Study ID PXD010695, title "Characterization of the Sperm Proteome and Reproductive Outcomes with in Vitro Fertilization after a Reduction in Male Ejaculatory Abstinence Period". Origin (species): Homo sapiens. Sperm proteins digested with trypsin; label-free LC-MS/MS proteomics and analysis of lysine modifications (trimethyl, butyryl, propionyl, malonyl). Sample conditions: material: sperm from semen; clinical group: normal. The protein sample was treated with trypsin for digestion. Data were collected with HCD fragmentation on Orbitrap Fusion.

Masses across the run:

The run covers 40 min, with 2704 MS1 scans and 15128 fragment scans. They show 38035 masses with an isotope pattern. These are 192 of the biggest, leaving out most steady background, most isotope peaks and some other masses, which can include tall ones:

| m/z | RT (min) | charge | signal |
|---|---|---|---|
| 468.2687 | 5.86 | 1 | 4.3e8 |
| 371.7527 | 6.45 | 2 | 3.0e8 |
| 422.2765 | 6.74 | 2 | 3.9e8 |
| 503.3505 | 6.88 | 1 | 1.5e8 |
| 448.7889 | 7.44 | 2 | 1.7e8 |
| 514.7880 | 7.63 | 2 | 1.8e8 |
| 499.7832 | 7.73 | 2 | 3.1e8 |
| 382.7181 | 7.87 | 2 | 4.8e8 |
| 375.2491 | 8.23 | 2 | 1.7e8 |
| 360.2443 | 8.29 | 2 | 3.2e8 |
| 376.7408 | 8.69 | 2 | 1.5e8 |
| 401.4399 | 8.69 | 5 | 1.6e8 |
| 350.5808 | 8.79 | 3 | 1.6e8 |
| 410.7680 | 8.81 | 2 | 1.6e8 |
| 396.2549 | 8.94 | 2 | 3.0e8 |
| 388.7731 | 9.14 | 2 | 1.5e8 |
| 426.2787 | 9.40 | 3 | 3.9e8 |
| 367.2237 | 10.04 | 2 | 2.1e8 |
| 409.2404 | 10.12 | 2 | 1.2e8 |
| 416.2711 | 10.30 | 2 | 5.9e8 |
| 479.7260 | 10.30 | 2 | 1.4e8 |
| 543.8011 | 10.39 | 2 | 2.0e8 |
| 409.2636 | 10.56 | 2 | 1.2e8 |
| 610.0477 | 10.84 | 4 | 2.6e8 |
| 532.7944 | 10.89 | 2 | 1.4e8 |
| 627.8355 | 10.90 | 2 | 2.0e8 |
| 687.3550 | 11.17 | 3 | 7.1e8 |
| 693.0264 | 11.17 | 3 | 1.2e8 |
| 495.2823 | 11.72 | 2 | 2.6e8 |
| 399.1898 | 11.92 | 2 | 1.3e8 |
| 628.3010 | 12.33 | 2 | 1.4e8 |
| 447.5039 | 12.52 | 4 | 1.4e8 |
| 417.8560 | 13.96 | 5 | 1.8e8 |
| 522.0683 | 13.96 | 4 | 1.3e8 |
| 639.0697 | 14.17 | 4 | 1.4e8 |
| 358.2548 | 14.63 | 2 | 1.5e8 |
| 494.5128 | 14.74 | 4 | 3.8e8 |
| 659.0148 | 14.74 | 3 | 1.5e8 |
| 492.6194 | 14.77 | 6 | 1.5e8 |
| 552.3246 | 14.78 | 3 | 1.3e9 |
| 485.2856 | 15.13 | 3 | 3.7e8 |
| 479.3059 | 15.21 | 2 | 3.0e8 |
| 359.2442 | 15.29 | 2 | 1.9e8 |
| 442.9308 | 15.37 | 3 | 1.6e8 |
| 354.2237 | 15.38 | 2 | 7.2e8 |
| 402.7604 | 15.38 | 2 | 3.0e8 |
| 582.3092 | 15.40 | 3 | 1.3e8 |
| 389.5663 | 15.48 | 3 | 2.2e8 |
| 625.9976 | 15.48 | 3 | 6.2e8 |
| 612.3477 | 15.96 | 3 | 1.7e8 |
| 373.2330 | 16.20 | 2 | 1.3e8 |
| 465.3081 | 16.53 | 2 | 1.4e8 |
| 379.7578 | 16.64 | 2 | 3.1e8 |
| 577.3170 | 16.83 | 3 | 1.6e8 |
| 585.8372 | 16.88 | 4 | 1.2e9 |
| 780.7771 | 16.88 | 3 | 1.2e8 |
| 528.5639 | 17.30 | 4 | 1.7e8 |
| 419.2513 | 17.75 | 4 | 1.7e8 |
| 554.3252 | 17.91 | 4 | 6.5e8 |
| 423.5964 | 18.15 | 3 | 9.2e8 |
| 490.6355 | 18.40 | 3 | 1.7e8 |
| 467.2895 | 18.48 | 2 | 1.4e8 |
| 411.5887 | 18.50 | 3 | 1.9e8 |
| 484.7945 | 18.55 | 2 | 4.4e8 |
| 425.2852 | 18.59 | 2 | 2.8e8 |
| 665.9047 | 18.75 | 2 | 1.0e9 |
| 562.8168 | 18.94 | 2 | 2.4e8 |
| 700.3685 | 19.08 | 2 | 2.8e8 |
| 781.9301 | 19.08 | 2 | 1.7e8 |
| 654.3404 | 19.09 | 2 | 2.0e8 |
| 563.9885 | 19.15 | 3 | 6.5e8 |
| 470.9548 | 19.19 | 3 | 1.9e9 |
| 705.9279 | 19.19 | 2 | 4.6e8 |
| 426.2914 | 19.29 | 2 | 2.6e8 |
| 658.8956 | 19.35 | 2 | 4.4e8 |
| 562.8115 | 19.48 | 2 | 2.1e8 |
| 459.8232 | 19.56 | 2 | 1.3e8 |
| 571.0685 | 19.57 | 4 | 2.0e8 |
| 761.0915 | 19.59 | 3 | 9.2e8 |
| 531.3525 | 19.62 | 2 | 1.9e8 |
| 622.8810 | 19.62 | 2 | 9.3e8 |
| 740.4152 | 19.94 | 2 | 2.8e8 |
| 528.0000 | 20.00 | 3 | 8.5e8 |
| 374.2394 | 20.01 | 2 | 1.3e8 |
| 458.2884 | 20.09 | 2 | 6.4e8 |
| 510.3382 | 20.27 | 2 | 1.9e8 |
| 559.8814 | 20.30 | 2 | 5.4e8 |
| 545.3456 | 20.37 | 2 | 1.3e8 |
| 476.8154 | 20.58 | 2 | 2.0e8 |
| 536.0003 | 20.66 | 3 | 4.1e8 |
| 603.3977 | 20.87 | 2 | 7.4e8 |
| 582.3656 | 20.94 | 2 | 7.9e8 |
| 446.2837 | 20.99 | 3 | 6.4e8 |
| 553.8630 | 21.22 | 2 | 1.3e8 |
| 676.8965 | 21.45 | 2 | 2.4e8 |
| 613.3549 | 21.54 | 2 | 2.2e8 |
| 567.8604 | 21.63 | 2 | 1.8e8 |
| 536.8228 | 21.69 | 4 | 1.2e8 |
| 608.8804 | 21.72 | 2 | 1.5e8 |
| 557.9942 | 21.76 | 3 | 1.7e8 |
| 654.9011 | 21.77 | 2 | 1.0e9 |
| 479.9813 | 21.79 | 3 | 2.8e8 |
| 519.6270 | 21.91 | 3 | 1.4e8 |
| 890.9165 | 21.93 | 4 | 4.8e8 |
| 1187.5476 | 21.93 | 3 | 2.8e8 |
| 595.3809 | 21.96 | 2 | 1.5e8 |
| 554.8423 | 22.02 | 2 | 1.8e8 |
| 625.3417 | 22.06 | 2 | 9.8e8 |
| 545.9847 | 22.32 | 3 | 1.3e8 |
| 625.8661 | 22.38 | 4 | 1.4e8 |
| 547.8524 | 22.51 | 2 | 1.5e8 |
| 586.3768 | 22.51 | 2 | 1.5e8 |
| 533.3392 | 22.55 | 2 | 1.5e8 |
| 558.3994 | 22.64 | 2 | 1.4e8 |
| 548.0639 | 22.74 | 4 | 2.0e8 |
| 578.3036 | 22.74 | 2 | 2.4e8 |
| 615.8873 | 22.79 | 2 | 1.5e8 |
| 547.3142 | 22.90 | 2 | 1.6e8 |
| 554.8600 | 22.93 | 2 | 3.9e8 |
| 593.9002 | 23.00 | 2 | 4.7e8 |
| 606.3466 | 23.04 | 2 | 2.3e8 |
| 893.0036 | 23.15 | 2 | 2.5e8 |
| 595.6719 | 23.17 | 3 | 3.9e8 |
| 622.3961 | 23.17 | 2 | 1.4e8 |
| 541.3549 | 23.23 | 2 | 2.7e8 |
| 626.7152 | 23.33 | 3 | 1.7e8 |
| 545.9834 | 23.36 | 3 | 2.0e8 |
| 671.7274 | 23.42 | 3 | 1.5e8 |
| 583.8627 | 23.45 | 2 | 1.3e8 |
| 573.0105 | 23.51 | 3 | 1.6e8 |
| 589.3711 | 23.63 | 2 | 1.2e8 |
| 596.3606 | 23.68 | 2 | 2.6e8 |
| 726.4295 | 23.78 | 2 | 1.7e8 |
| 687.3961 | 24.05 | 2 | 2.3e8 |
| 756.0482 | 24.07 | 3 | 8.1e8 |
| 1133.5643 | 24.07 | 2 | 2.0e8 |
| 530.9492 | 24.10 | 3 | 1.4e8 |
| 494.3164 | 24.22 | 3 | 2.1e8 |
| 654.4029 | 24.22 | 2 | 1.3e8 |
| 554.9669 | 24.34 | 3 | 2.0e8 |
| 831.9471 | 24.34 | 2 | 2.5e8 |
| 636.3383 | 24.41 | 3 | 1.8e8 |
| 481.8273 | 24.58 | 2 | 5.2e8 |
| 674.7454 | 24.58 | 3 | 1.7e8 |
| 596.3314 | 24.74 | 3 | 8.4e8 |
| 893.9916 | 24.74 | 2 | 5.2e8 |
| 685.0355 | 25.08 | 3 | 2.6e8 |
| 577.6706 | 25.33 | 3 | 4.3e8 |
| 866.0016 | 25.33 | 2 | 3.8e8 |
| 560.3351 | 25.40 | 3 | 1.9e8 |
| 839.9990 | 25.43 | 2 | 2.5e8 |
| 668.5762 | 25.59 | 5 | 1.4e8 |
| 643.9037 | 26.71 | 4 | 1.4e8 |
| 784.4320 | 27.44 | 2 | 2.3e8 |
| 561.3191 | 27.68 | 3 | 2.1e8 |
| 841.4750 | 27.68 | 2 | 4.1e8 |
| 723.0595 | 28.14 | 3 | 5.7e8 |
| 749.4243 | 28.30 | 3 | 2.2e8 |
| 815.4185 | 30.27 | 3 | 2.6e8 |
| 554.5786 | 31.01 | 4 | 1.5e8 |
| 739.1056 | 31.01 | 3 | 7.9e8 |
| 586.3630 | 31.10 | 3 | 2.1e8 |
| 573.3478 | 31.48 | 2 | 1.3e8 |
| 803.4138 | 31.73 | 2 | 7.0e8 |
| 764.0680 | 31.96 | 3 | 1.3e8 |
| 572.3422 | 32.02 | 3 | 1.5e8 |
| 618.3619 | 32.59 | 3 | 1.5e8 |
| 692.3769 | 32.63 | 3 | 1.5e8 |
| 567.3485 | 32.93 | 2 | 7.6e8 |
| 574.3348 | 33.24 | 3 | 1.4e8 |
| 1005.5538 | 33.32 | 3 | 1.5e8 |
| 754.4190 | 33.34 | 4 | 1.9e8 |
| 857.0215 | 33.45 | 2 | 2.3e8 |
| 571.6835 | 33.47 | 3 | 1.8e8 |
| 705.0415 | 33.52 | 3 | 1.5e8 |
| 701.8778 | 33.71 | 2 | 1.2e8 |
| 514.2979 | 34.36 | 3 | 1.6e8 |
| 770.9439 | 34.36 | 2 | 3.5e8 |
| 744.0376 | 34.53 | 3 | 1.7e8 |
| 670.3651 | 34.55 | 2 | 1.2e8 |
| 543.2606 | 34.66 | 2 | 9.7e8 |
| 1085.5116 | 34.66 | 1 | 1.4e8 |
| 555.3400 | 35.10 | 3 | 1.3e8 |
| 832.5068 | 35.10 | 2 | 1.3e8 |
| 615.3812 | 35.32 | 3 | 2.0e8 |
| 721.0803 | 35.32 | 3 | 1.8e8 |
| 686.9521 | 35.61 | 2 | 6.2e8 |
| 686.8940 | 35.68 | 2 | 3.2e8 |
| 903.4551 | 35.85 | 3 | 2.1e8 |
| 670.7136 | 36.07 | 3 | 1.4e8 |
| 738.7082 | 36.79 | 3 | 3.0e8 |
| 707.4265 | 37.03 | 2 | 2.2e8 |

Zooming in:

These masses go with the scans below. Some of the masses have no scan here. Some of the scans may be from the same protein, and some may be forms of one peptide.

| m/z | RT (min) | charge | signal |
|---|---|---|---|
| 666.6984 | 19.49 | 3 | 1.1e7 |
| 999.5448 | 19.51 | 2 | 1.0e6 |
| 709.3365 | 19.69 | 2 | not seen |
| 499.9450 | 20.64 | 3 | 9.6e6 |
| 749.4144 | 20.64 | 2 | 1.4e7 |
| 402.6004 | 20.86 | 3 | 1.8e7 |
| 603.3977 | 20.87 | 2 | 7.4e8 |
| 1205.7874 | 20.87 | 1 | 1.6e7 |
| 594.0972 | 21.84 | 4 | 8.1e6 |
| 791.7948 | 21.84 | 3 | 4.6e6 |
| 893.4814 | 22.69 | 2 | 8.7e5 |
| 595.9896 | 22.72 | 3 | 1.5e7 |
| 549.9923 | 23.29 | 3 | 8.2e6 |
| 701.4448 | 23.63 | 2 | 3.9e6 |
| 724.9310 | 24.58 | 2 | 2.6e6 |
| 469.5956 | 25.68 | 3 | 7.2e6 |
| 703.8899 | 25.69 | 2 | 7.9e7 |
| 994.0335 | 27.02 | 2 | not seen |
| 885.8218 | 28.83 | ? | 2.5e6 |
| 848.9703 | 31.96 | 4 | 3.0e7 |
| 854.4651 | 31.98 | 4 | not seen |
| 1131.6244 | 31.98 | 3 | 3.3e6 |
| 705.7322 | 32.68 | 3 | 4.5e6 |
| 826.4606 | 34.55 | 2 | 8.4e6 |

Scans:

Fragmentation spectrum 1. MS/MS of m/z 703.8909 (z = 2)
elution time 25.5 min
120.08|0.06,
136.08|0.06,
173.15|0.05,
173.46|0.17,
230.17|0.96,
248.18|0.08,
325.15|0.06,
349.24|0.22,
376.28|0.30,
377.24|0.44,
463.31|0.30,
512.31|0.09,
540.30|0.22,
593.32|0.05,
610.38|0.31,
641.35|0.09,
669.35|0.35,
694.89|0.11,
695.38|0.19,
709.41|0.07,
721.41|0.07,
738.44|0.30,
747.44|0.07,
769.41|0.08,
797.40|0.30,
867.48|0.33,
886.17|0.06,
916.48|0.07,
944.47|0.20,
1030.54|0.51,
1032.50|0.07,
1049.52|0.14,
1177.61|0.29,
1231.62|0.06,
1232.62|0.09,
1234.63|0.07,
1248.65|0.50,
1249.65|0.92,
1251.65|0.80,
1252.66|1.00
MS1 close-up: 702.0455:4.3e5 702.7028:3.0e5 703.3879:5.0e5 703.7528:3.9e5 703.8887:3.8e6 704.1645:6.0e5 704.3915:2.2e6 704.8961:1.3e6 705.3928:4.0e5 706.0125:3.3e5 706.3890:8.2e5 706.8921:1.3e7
Assignments: [(376.28, "y1 +K(tmt)"), (463.31, "y2 +S"), (610.38, "y3 +F"), (738.44, "y4 +Q"), (867.48, "y5 +E"), (1030.54, "y6 +Y"), (377.24, "b1 +(tmt)-F"), (540.30, "b2 +Y"), (669.35, "b3 +E"), (797.40, "b4 +Q"), (944.47, "b5 +F"), (721.41, "y4-17"), (349.24, "a1"), (512.31, "a2"), (641.35, "a3"), (769.41, "a4"), (916.48, "a5"), (694.89, "prec-18(2+)"), (695.38, "prec-17(2+)"), (120.08, "Imm-F"), (136.08, "Imm-Y"), (230.17, "tag ion")]
Peptide call: (tmt)-FYEQFSK(tmt)
Match probability: 99%

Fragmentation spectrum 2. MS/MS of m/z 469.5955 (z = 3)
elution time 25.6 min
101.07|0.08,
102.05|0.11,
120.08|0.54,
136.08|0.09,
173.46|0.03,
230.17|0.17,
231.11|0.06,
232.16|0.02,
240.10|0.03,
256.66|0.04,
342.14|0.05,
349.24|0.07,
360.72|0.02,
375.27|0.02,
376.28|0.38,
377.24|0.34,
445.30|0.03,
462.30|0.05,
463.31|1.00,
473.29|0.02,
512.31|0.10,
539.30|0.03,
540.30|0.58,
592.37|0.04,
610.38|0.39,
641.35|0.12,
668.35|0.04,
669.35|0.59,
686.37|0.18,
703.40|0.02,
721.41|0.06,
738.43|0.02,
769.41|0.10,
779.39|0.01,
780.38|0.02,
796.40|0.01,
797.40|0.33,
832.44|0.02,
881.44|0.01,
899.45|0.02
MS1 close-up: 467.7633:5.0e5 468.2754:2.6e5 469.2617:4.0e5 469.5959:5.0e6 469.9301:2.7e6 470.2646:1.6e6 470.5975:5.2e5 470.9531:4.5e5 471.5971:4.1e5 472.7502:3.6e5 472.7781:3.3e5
Same neutral mass as scan 1, in a different charge state and at about the same time. Shared peaks include that scan's b1, b2, b3, b4, y1, y2, y3 and y4.
Assignments: [(376.28, "y1 +K(tmt)"), (463.31, "y2 +S"), (232.16, "y2(2+)"), (610.38, "y3 +F"), (738.43, "y4 +Q"), (377.24, "b1 +(tmt)-F"), (540.30, "b2 +Y"), (669.35, "b3 +E"), (797.40, "b4 +Q"), (445.30, "y2-18"), (592.37, "y3-18"), (721.41, "y4-17"), (360.72, "y4-18(2+)"), (779.39, "b4-18"), (780.38, "b4-17"), (349.24, "a1"), (512.31, "a2"), (641.35, "a3"), (769.41, "a4"), (101.07, "Imm-Q"), (102.05, "Imm-E"), (120.08, "Imm-F"), (136.08, "Imm-Y"), (230.17, "tag ion")]
Peptide call: (tmt)-FYEQFSK(tmt)
Match probability: 99%

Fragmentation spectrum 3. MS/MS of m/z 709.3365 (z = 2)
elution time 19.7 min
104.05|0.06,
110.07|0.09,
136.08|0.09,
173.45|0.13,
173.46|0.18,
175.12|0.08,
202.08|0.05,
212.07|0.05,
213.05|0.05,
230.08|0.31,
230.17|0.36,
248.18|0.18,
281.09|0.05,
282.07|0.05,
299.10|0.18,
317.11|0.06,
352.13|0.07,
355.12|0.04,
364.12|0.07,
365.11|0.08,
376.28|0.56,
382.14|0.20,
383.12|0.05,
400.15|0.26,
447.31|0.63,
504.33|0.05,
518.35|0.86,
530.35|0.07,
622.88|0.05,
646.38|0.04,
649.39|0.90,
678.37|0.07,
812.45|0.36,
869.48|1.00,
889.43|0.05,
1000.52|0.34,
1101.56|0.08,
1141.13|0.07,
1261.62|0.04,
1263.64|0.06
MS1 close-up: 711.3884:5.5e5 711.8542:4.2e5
Assignments: [(376.28, "y1 +K(tmt)"), (447.31, "y2 +A"), (518.35, "y3 +A"), (649.39, "y4 +M"), (812.45, "y5 +Y"), (869.48, "y6 +G"), (1000.52, "y7 +M"), (1101.56, "y8 +T"), (230.08, "b2 +DN"), (317.11, "b3 +S"), (212.07, "b2-18"), (213.05, "b2-17"), (299.10, "b3-18"), (400.15, "b4-18"), (202.08, "a2"), (352.13, "internal-MGY"), (104.05, "Imm-M"), (136.08, "Imm-Y"), (230.17, "tag ion")]
Peptide call: DNSTMGYMAAK(tmt)
Match probability: 99%

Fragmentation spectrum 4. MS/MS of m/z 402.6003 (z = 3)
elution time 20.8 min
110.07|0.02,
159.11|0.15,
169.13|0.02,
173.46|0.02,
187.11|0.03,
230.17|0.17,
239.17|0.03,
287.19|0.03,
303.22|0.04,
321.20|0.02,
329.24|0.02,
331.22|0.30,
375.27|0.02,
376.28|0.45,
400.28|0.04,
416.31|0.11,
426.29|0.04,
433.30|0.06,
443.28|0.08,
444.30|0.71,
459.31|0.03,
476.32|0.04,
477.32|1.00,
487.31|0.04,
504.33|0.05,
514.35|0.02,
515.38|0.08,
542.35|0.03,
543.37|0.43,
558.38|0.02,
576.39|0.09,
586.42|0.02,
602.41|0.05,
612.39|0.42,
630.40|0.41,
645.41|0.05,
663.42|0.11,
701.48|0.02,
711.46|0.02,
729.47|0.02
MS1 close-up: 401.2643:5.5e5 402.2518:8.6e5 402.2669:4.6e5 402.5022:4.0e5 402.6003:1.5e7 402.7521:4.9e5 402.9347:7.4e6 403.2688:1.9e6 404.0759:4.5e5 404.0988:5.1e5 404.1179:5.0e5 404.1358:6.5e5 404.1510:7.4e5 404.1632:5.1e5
Assignments: [(376.28, "y1 +K(tmt)"), (477.32, "y2 +T"), (239.17, "y2(2+)"), (576.39, "y3 +V"), (663.42, "y4 +S"), (331.22, "b1 +(tmt)-T"), (444.30, "b2 +L"), (543.37, "b3 +V"), (630.40, "b4 +S"), (729.47, "b5 +V"), (459.31, "y2-18"), (558.38, "y3-18"), (645.41, "y4-18"), (426.29, "b2-18"), (612.39, "b4-18"), (711.46, "b5-18"), (303.22, "a1"), (416.31, "a2"), (515.38, "a3"), (602.41, "a4"), (701.48, "a5"), (159.11, "internal-VS-28"), (187.11, "internal-VS"), (230.17, "tag ion")]
Peptide call: (tmt)-TLVSVTK(tmt)
Match probability: 98%

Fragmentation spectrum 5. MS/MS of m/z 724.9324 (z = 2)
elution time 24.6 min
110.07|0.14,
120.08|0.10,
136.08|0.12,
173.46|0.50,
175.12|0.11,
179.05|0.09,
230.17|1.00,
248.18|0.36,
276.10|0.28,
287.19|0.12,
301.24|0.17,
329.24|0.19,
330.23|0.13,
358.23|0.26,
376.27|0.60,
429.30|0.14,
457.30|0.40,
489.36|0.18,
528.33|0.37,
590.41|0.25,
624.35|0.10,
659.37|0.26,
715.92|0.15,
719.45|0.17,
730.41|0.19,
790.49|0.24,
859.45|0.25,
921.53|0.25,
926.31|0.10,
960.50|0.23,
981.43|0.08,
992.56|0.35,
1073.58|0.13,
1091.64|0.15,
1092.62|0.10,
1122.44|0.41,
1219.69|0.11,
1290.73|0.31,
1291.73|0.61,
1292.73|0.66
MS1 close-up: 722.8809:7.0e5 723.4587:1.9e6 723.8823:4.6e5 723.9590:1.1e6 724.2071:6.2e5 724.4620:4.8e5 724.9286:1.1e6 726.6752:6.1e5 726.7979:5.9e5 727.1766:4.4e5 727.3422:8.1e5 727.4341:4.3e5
Assignments: [(376.27, "y1 +K(tmt)"), (489.36, "y2 +L"), (590.41, "y3 +T"), (719.45, "y4 +E"), (790.49, "y5 +A"), (921.53, "y6 +M"), (992.56, "y7 +A"), (1091.64, "y8 +V"), (287.19, "b1 +(tmt)-G"), (358.23, "b2 +A"), (457.30, "b3 +V"), (528.33, "b4 +A"), (659.37, "b5 +M"), (730.41, "b6 +A"), (859.45, "b7 +E"), (960.50, "b8 +T"), (1073.58, "b9 +L"), (330.23, "a2"), (429.30, "a3"), (715.92, "prec-18(2+)"), (230.17, "tag ion")]
Peptide call: (tmt)-GAVAMAETLK(tmt)
Match probability: 99%

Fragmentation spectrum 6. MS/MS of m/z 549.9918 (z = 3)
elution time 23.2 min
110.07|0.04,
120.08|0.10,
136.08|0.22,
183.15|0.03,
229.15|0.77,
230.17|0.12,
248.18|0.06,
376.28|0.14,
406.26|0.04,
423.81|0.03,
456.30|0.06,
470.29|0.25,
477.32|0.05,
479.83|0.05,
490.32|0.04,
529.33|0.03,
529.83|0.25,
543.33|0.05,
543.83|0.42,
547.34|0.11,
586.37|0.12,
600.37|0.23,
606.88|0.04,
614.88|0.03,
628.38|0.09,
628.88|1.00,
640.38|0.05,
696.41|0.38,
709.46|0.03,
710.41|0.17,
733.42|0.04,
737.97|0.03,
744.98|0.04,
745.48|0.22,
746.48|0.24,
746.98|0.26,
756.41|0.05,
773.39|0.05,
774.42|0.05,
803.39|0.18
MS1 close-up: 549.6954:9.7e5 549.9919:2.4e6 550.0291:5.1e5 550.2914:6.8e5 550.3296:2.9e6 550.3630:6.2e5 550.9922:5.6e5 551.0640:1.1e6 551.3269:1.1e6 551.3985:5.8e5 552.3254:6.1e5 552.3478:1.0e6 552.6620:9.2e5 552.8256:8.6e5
Assignments: [(229.15, "y2 +PI"), (406.26, "b3(2+) +(tmt)-K(tmt)HS"), (470.29, "b4(2+) +Q"), (543.83, "b5(2+) +F"), (600.37, "b6(2+) +I"), (628.88, "b7(2+) +G"), (710.41, "b8(2+) +Y"), (110.07, "Imm-H"), (120.08, "Imm-F"), (136.08, "Imm-Y"), (230.17, "tag ion")]
Peptide call: (tmt)-K(tmt)HSQFIGYPI
Match probability: 75%
Next best: (tmt)-K(tmt)HSQFLGYPI (25%)

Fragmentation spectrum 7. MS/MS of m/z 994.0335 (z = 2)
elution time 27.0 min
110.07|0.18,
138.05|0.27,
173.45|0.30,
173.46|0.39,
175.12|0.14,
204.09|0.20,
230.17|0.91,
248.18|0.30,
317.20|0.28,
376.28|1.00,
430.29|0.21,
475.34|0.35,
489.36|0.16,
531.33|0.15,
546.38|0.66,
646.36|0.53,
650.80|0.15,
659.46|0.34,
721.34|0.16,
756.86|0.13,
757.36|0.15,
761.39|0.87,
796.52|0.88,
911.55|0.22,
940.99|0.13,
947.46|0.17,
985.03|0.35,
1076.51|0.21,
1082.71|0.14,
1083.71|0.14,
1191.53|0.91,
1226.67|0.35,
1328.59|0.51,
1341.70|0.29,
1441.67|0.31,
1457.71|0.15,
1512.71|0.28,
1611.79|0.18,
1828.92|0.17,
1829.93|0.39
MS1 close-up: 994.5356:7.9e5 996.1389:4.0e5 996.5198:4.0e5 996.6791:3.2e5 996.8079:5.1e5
Assignments: [(376.28, "y1 +K(tmt)"), (475.34, "y2 +V"), (546.38, "y3 +A"), (659.46, "y4 +L"), (796.52, "y5 +H"), (911.55, "y6 +D"), (1226.67, "y8 +WE"), (1341.70, "y9 +D"), (317.20, "b1 +(tmt)-S"), (430.29, "b2 +L"), (531.33, "b3 +T"), (646.36, "b4 +N(deam)"), (761.39, "b5 +D"), (947.46, "b6 +W"), (1076.51, "b7 +E"), (1191.53, "b8 +D"), (1328.59, "b9 +H"), (1441.67, "b10 +L"), (721.34, "b10(2+)"), (1512.71, "b11 +A"), (756.86, "b11(2+)"), (1611.79, "b12 +V"), (985.03, "prec-18(2+)"), (110.07, "Imm-H"), (230.17, "tag ion"), (757.36, "b11(2+) M+1")]
Peptide call: (tmt)-SLTN(deam)DWEDHLAVK(tmt)
Match probability: 99%

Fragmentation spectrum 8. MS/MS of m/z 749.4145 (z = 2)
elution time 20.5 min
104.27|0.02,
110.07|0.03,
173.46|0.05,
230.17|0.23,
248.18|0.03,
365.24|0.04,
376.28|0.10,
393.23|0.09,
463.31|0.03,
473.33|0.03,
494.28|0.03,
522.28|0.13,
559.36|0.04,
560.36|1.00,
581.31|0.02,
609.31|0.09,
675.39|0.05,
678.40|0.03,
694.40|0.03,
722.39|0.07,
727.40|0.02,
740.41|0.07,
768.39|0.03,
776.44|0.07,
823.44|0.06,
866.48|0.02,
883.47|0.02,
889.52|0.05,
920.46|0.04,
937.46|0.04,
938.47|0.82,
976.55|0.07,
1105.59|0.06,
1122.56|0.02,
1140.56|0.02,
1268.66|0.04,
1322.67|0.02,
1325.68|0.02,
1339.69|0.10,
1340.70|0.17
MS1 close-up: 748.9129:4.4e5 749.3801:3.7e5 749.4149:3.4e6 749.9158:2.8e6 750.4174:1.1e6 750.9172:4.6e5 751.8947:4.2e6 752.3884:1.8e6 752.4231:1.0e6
Assignments: [(376.28, "y1 +K(tmt)"), (463.31, "y2 +S"), (560.36, "y3 +P"), (675.39, "y4 +D"), (776.44, "y5 +T"), (889.52, "y6 +L"), (976.55, "y7 +S"), (1105.59, "y8 +E"), (393.23, "b1 +(tmt)-Y"), (522.28, "b2 +E"), (609.31, "b3 +S"), (722.39, "b4 +L"), (823.44, "b5 +T"), (938.47, "b6 +D"), (1122.56, "b8 +PS"), (920.46, "b6-18"), (365.24, "a1"), (494.28, "a2"), (581.31, "a3"), (694.40, "a4"), (740.41, "prec-18(2+)"), (230.17, "tag ion")]
Peptide call: (tmt)-YESLTDPSK(tmt)
Match probability: 99%

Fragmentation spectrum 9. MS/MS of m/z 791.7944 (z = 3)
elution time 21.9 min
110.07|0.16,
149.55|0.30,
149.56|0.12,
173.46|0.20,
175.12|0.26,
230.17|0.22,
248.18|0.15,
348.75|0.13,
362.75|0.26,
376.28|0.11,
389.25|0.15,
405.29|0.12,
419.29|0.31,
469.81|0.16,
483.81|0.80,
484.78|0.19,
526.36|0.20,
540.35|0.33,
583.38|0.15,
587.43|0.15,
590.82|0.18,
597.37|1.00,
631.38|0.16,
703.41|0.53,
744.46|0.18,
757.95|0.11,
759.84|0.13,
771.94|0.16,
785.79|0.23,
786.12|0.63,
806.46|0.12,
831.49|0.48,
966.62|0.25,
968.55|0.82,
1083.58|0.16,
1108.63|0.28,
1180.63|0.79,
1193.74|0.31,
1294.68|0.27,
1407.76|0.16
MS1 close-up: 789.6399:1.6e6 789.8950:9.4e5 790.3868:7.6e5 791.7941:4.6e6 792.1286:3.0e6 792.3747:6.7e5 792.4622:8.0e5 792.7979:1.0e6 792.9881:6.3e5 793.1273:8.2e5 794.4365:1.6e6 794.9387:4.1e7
Assignments: [(175.12, "y1 +R"), (389.25, "y3 +TL"), (631.38, "y5 +IE"), (744.46, "y6 +I"), (831.49, "y7 +S"), (968.55, "y8 +H"), (484.78, "y8(2+)"), (1083.58, "y9 +D"), (1180.63, "y10 +P"), (590.82, "y10(2+)"), (1294.68, "y11 +N"), (1407.76, "y12 +I"), (587.43, "b1 +(tmt)-K(tmt)"), (362.75, "b2(2+) +H"), (419.29, "b3(2+) +L"), (966.62, "b4 +E"), (483.81, "b4(2+)"), (540.35, "b5(2+) +I"), (1193.74, "b6 +N"), (597.37, "b6(2+)"), (703.41, "b8(2+) +PD"), (771.94, "b9(2+) +H"), (806.46, "b10-18(2+)"), (785.79, "prec-18(3+)"), (786.12, "prec-17(3+)"), (110.07, "Imm-H"), (230.17, "tag ion")]
Peptide call: (tmt)-K(tmt)HLEINPDHSIIETLR
Match probability: 99%

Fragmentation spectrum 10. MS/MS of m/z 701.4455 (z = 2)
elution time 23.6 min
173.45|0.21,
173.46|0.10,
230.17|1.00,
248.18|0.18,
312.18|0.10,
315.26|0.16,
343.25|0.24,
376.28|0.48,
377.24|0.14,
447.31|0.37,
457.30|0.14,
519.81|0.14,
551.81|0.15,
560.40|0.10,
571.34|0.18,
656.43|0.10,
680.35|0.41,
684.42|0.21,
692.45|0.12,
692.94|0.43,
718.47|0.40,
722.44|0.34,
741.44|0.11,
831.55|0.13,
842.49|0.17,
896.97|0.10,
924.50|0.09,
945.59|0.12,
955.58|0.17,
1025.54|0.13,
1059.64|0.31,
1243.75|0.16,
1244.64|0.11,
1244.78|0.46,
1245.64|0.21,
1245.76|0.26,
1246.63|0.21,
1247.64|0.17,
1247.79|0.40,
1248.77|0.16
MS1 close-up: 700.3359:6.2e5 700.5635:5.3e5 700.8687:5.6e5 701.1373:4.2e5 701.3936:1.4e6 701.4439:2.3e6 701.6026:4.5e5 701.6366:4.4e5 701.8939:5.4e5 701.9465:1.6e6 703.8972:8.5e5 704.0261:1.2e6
Assignments: [(376.28, "y1 +K(tmt)"), (447.31, "y2 +A"), (560.40, "y3 +I"), (718.47, "y5 +GT"), (831.55, "y6 +L"), (945.59, "y7 +N"), (1059.64, "y8 +N"), (343.25, "b1 +(tmt)-I"), (457.30, "b2 +N"), (571.34, "b3 +N"), (684.42, "b4 +L"), (741.44, "b5 +G"), (842.49, "b6 +T"), (955.58, "b7 +I"), (315.26, "a1"), (692.94, "prec-17(2+)"), (230.17, "tag ion")]
Peptide call: (tmt)-INNLGTIAK(tmt)
Match probability: 99%

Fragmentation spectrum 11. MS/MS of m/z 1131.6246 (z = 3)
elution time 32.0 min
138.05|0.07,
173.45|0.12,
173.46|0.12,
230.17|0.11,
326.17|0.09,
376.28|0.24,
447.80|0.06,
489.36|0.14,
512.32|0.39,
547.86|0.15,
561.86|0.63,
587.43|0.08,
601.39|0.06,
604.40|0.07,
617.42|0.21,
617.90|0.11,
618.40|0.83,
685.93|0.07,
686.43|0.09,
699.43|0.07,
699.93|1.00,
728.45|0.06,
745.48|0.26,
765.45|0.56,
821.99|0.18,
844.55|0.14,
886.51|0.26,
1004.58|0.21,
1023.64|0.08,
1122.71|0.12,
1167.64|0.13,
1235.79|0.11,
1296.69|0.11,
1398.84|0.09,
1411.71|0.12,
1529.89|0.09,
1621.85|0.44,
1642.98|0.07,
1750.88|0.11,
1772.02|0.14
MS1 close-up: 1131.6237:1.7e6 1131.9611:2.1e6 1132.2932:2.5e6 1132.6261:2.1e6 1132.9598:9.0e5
Assignments: [(376.28, "y1 +K(tmt)"), (489.36, "y2 +L"), (617.42, "y3 +Q"), (745.48, "y4 +Q"), (844.55, "y5 +V"), (1004.58, "y6 +C(cam)"), (1167.64, "y7 +Y"), (1296.69, "y8 +E"), (1411.71, "y9 +D"), (1621.85, "y11 +PI"), (1750.88, "y12 +E"), (587.43, "b1 +(tmt)-K(tmt)"), (447.80, "b4(2+) +HGL"), (1023.64, "b5 +E"), (512.32, "b5(2+)"), (1122.71, "b6 +V"), (561.86, "b6(2+)"), (1235.79, "b7 +I"), (618.40, "b7(2+)"), (1398.84, "b8 +Y"), (699.93, "b8(2+)"), (1529.89, "b9 +M"), (765.45, "b9(2+)"), (1642.98, "b10 +I"), (821.99, "b10(2+)"), (1772.02, "b11 +E"), (886.51, "b11(2+)"), (728.45, "y4-17"), (326.17, "internal-PID"), (230.17, "tag ion")]
Peptide call: (tmt)-K(tmt)HGLEVIYMIEPIDEYC(cam)VQQLK(tmt)
Match probability: 99%

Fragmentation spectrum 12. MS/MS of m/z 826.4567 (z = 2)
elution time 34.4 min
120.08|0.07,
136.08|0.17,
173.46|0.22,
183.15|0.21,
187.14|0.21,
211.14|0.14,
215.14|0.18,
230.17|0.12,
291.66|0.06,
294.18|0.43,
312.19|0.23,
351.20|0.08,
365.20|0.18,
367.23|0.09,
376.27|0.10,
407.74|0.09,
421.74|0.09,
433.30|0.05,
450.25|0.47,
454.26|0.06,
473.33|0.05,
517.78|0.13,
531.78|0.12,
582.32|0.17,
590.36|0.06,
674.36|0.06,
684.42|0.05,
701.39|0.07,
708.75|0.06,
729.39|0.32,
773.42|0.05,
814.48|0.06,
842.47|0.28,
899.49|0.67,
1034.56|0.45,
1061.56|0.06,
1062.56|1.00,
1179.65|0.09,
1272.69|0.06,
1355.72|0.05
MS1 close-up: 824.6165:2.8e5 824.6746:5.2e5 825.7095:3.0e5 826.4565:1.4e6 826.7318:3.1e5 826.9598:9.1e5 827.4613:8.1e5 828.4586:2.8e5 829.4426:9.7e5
Assignments: [(590.36, "y5"), (367.23, "b1 +(tmt)-H"), (454.26, "b2 +S"), (582.32, "b3 +Q"), (729.39, "b4 +F"), (842.47, "b5 +I"), (899.49, "b6 +G"), (450.25, "b6(2+)"), (1062.56, "b7 +Y"), (531.78, "b7(2+)"), (1272.69, "b9 +PI"), (1355.72, "b10-18"), (701.39, "a4"), (814.48, "a5"), (1034.56, "a7"), (183.15, "internal-PI-28"), (187.14, "internal-IT-28"), (211.14, "internal-PI"), (215.14, "internal-IT"), (294.18, "internal-PIT-18"), (312.19, "internal-PIT"), (120.08, "Imm-F"), (136.08, "Imm-Y"), (230.17, "tag ion")]
Peptide call: (tmt)-HSQFIGYPITLF
Match probability: 99%

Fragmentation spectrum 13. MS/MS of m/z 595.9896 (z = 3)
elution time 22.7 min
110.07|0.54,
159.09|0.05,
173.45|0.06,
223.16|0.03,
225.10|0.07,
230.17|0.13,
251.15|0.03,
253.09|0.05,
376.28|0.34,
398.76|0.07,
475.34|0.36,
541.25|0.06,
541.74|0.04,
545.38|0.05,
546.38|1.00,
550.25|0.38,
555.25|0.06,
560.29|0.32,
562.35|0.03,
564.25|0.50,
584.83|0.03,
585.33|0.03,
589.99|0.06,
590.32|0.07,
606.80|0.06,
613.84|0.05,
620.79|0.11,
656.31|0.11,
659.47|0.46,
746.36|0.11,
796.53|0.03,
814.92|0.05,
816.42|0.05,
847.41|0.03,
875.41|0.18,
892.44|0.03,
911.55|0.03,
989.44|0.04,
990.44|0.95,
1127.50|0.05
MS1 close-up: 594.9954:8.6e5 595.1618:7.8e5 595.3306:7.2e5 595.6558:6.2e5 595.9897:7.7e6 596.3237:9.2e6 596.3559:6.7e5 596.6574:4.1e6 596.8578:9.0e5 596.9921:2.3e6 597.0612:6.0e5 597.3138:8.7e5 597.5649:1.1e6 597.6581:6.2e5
Against scan 7, the neutral mass is about 201.11 Da lighter. Shared peaks include that scan's y1, y2, y3, y4, y5 and y6. Shifted by that mass: scan 7's b5 to 560.29 (b3 here), b6 to 746.36 (b4 here), b7 to 875.41 (b5 here), b8 to 990.44 (b6 here), b9 to 1127.50 (b7 here).
Assignments: [(376.28, "y1 +K(tmt)"), (475.34, "y2 +V"), (546.38, "y3 +A"), (659.47, "y4 +L"), (796.53, "y5 +H"), (398.76, "y5(2+)"), (911.55, "y6 +D"), (613.84, "y8(2+) +WE"), (560.29, "b3 +(tmt)-TND"), (746.36, "b4 +W"), (875.41, "b5 +E"), (990.44, "b6 +D"), (1127.50, "b7 +H"), (564.25, "b7(2+)"), (620.79, "b8(2+) +L"), (656.31, "b9(2+) +A"), (555.25, "b7-18(2+)"), (847.41, "a5"), (589.99, "prec-18(3+)"), (223.16, "internal-HL-28"), (225.10, "internal-DH-28"), (251.15, "internal-HL"), (253.09, "internal-DH"), (110.07, "Imm-H"), (159.09, "Imm-W"), (230.17, "tag ion"), (590.32, "prec-18(3+) M+1")]
Peptide call: (tmt)-TNDWEDHLAVK(tmt)
Match probability: 99%

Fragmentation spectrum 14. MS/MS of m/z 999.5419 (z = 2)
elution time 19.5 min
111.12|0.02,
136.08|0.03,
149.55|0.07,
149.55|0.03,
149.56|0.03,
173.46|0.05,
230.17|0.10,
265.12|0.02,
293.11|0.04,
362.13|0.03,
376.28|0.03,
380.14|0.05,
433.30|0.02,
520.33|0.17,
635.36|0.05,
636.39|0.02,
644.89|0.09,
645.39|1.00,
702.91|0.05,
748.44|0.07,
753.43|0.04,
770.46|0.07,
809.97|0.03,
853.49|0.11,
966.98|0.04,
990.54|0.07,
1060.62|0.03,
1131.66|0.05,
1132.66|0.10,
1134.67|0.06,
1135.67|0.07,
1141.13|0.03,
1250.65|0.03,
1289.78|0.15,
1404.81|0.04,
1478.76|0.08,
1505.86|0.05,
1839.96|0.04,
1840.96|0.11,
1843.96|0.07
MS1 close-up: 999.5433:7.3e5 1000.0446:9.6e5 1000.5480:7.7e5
Assignments: [(376.28, "y1 +K(tmt)"), (433.30, "y2 +G"), (520.33, "y3 +S"), (635.36, "y4 +D"), (748.44, "y5 +L"), (1289.78, "y8 +PSK(tmt)"), (645.39, "y8(2+)"), (1404.81, "y9 +D"), (702.91, "y9(2+)"), (1505.86, "y10 +T"), (753.43, "y10(2+)"), (809.97, "y11(2+) +L"), (853.49, "y12(2+) +S"), (293.11, "b2 +YE"), (380.14, "b3 +S"), (1250.65, "b9"), (1478.76, "b11 +LD"), (636.39, "y8-18(2+)"), (362.13, "b3-18"), (265.12, "a2"), (990.54, "prec-18(2+)"), (770.46, "internal-PSK(tmt)LD"), (136.08, "Imm-Y"), (230.17, "tag ion")]
Peptide call: YESLTDPSK(tmt)LDSGK(tmt)
Match probability: 99%

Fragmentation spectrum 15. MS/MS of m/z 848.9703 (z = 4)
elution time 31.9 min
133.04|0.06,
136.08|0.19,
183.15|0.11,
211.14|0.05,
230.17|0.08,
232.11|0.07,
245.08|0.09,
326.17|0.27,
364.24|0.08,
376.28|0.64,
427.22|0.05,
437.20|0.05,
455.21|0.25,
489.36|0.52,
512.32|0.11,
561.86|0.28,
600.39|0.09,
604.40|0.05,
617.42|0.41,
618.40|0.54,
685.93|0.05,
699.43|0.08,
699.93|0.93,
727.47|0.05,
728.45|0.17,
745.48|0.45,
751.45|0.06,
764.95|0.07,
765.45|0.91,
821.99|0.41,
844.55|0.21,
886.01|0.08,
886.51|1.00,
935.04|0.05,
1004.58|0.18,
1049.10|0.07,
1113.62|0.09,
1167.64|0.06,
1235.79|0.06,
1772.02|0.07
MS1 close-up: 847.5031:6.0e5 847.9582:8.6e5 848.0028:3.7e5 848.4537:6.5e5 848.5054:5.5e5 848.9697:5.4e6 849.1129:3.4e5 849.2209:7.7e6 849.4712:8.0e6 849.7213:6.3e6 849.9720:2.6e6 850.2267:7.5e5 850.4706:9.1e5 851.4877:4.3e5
Same neutral mass as scan 11, in a different charge state and at about the same time. Shared peaks include that scan's b11(2+), y1, y2, y3, y4, y5, y6 and y7.
Assignments: [(376.28, "y1 +K(tmt)"), (489.36, "y2 +L"), (617.42, "y3 +Q"), (745.48, "y4 +Q"), (844.55, "y5 +V"), (1004.58, "y6 +C(cam)"), (1167.64, "y7 +Y"), (512.32, "b5(2+)"), (561.86, "b6(2+) +V"), (1235.79, "b7 +I"), (618.40, "b7(2+)"), (699.93, "b8(2+) +Y"), (765.45, "b9(2+) +M"), (821.99, "b10(2+) +I"), (1772.02, "b11 +E"), (886.51, "b11(2+)"), (935.04, "b12(2+) +P"), (1049.10, "b14(2+) +ID"), (1113.62, "b15(2+) +E"), (600.39, "y3-17"), (727.47, "y4-18"), (728.45, "y4-17"), (183.15, "internal-PI-28"), (211.14, "internal-PI"), (245.08, "internal-DE"), (326.17, "internal-PID"), (455.21, "internal-EPID"), (133.04, "Imm-C(cam)"), (136.08, "Imm-Y"), (230.17, "tag ion")]
Peptide call: (tmt)-K(tmt)HGLEVIYMIEPIDEYC(cam)VQQLK(tmt)
Match probability: 99%

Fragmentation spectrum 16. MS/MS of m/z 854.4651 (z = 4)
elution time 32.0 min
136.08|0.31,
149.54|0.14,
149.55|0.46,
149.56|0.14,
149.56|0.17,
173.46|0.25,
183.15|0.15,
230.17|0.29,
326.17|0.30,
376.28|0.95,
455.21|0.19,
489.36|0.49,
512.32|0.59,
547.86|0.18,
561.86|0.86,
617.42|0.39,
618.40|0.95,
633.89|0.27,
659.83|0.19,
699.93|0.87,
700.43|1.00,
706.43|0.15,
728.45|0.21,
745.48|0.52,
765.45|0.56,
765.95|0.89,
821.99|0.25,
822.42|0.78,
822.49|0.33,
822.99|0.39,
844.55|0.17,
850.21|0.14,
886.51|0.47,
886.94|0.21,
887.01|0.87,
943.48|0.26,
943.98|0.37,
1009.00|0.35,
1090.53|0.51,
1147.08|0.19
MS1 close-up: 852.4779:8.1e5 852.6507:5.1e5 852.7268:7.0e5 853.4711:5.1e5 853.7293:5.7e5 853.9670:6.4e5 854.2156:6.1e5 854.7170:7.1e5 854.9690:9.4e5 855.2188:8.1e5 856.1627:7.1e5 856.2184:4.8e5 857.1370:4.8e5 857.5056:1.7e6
Against scan 15, the neutral mass is about 21.98 Da heavier. The peaks in common include scan 15's b9(2+), b10(2+), b11(2+), y1, y2, y3, y4 and y5.
Assignments: [(376.28, "y1 +K(tmt)"), (489.36, "y2 +L"), (617.42, "y3 +Q"), (745.48, "y4 +Q"), (844.55, "y5 +V"), (659.83, "y8(2+) +E(na)YC(cam)"), (822.42, "y11(2+) +PID"), (886.94, "y12(2+) +E"), (943.48, "y13(2+) +I"), (1009.00, "y14(2+) +M"), (1090.53, "y15(2+) +Y"), (1147.08, "y16(2+) +I"), (512.32, "b5(2+)"), (561.86, "b6(2+) +V"), (618.40, "b7(2+) +I"), (699.93, "b8(2+) +Y"), (765.45, "b9(2+) +M"), (821.99, "b10(2+) +I"), (886.51, "b11(2+) +E"), (728.45, "y4-17"), (850.21, "prec-17(4+)"), (326.17, "internal-PID"), (455.21, "internal-EPID"), (136.08, "Imm-Y"), (230.17, "tag ion"), (700.43, "b8(2+) M+1"), (765.95, "b9(2+) M+1"), (822.49, "b10(2+) M+1"), (822.99, "b10(2+) M+2"), (887.01, "b11(2+) M+1"), (943.98, "y13(2+) M+1")]
Peptide call: (tmt)-K(tmt)HGLEVIYMIEPIDEYC(cam)VQQLK(tmt) with a sodium ion in place of a proton (+21.982 Da); the site is not settled
Match probability: 90%

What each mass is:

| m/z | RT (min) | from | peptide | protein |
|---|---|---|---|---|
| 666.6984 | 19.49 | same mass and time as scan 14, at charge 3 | YESLTDPSK(tmt)LDSGK(tmt) | HSP90AA1 (or a close relative) |
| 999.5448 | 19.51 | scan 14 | YESLTDPSK(tmt)LDSGK(tmt) | HSP90AA1 (or a close relative) |
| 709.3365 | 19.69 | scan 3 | DNSTMGYMAAK(tmt) | HSP90AA1 |
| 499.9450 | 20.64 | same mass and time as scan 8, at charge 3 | (tmt)-YESLTDPSK(tmt) | HSP90AA1 (or a close relative) |
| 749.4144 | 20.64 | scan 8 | (tmt)-YESLTDPSK(tmt) | HSP90AA1 (or a close relative) |
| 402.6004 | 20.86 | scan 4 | (tmt)-TLVSVTK(tmt) | HSP90AA1 (or a close relative) |
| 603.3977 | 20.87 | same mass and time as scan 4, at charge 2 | (tmt)-TLVSVTK(tmt) | HSP90AA1 (or a close relative) |
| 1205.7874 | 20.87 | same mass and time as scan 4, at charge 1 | (tmt)-TLVSVTK(tmt) | HSP90AA1 (or a close relative) |
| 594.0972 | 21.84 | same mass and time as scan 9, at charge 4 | (tmt)-K(tmt)HLEINPDHSIIETLR | HSP90AA1 |
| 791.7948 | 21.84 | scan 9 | (tmt)-K(tmt)HLEINPDHSIIETLR | HSP90AA1 |
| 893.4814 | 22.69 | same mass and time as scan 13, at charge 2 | (tmt)-TNDWEDHLAVK(tmt) | HSP90AA1 (or a close relative) |
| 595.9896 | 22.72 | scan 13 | (tmt)-TNDWEDHLAVK(tmt) | HSP90AA1 (or a close relative) |
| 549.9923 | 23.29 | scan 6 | (tmt)-K(tmt)HSQFIGYPI (I or L uncertain) | HSP90AA1 (or a close relative) |
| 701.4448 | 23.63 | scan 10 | (tmt)-INNLGTIAK(tmt) | HSP90AA1 (or a close relative) |
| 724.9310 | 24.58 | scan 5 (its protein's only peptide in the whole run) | (tmt)-GAVAMAETLK(tmt) | RANGAP1 (rests on one peptide) |
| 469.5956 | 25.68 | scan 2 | (tmt)-FYEQFSK(tmt) | HSP90AA1 |
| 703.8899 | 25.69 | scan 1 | (tmt)-FYEQFSK(tmt) | HSP90AA1 |
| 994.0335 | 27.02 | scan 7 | (tmt)-SLTN(deam)DWEDHLAVK(tmt) | HSP90AA1 (or a close relative) |
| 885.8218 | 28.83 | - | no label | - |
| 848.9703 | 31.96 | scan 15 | (tmt)-K(tmt)HGLEVIYMIEPIDEYC(cam)VQQLK(tmt) | HSP90AA1 |
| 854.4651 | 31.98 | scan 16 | (tmt)-K(tmt)HGLEVIYMIEPIDEYC(cam)VQQLK(tmt) and a sodium ion in place of a proton (+21.982 Da), position not fixed by the fragments | HSP90AA1 |
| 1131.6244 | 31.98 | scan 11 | (tmt)-K(tmt)HGLEVIYMIEPIDEYC(cam)VQQLK(tmt) | HSP90AA1 |
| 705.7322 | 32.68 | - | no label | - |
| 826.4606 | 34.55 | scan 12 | (tmt)-HSQFIGYPITLF | HSP90AA1 (or a close relative) |

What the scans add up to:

- Scans 1, 2, 3, 4, 6, 7, 8, 9, 10, 11, 12, 13, 14, 15 and 16: 12 peptides of Heat shock protein HSP 90-alpha (HSP90AA1, P07900). These scans cover residues 61-74, 104-112, 209-221, 315-327, 437-443, 513-534, 540-546 and 621-647 of its 732 residues. 8 of the peptides could also come from a close relative.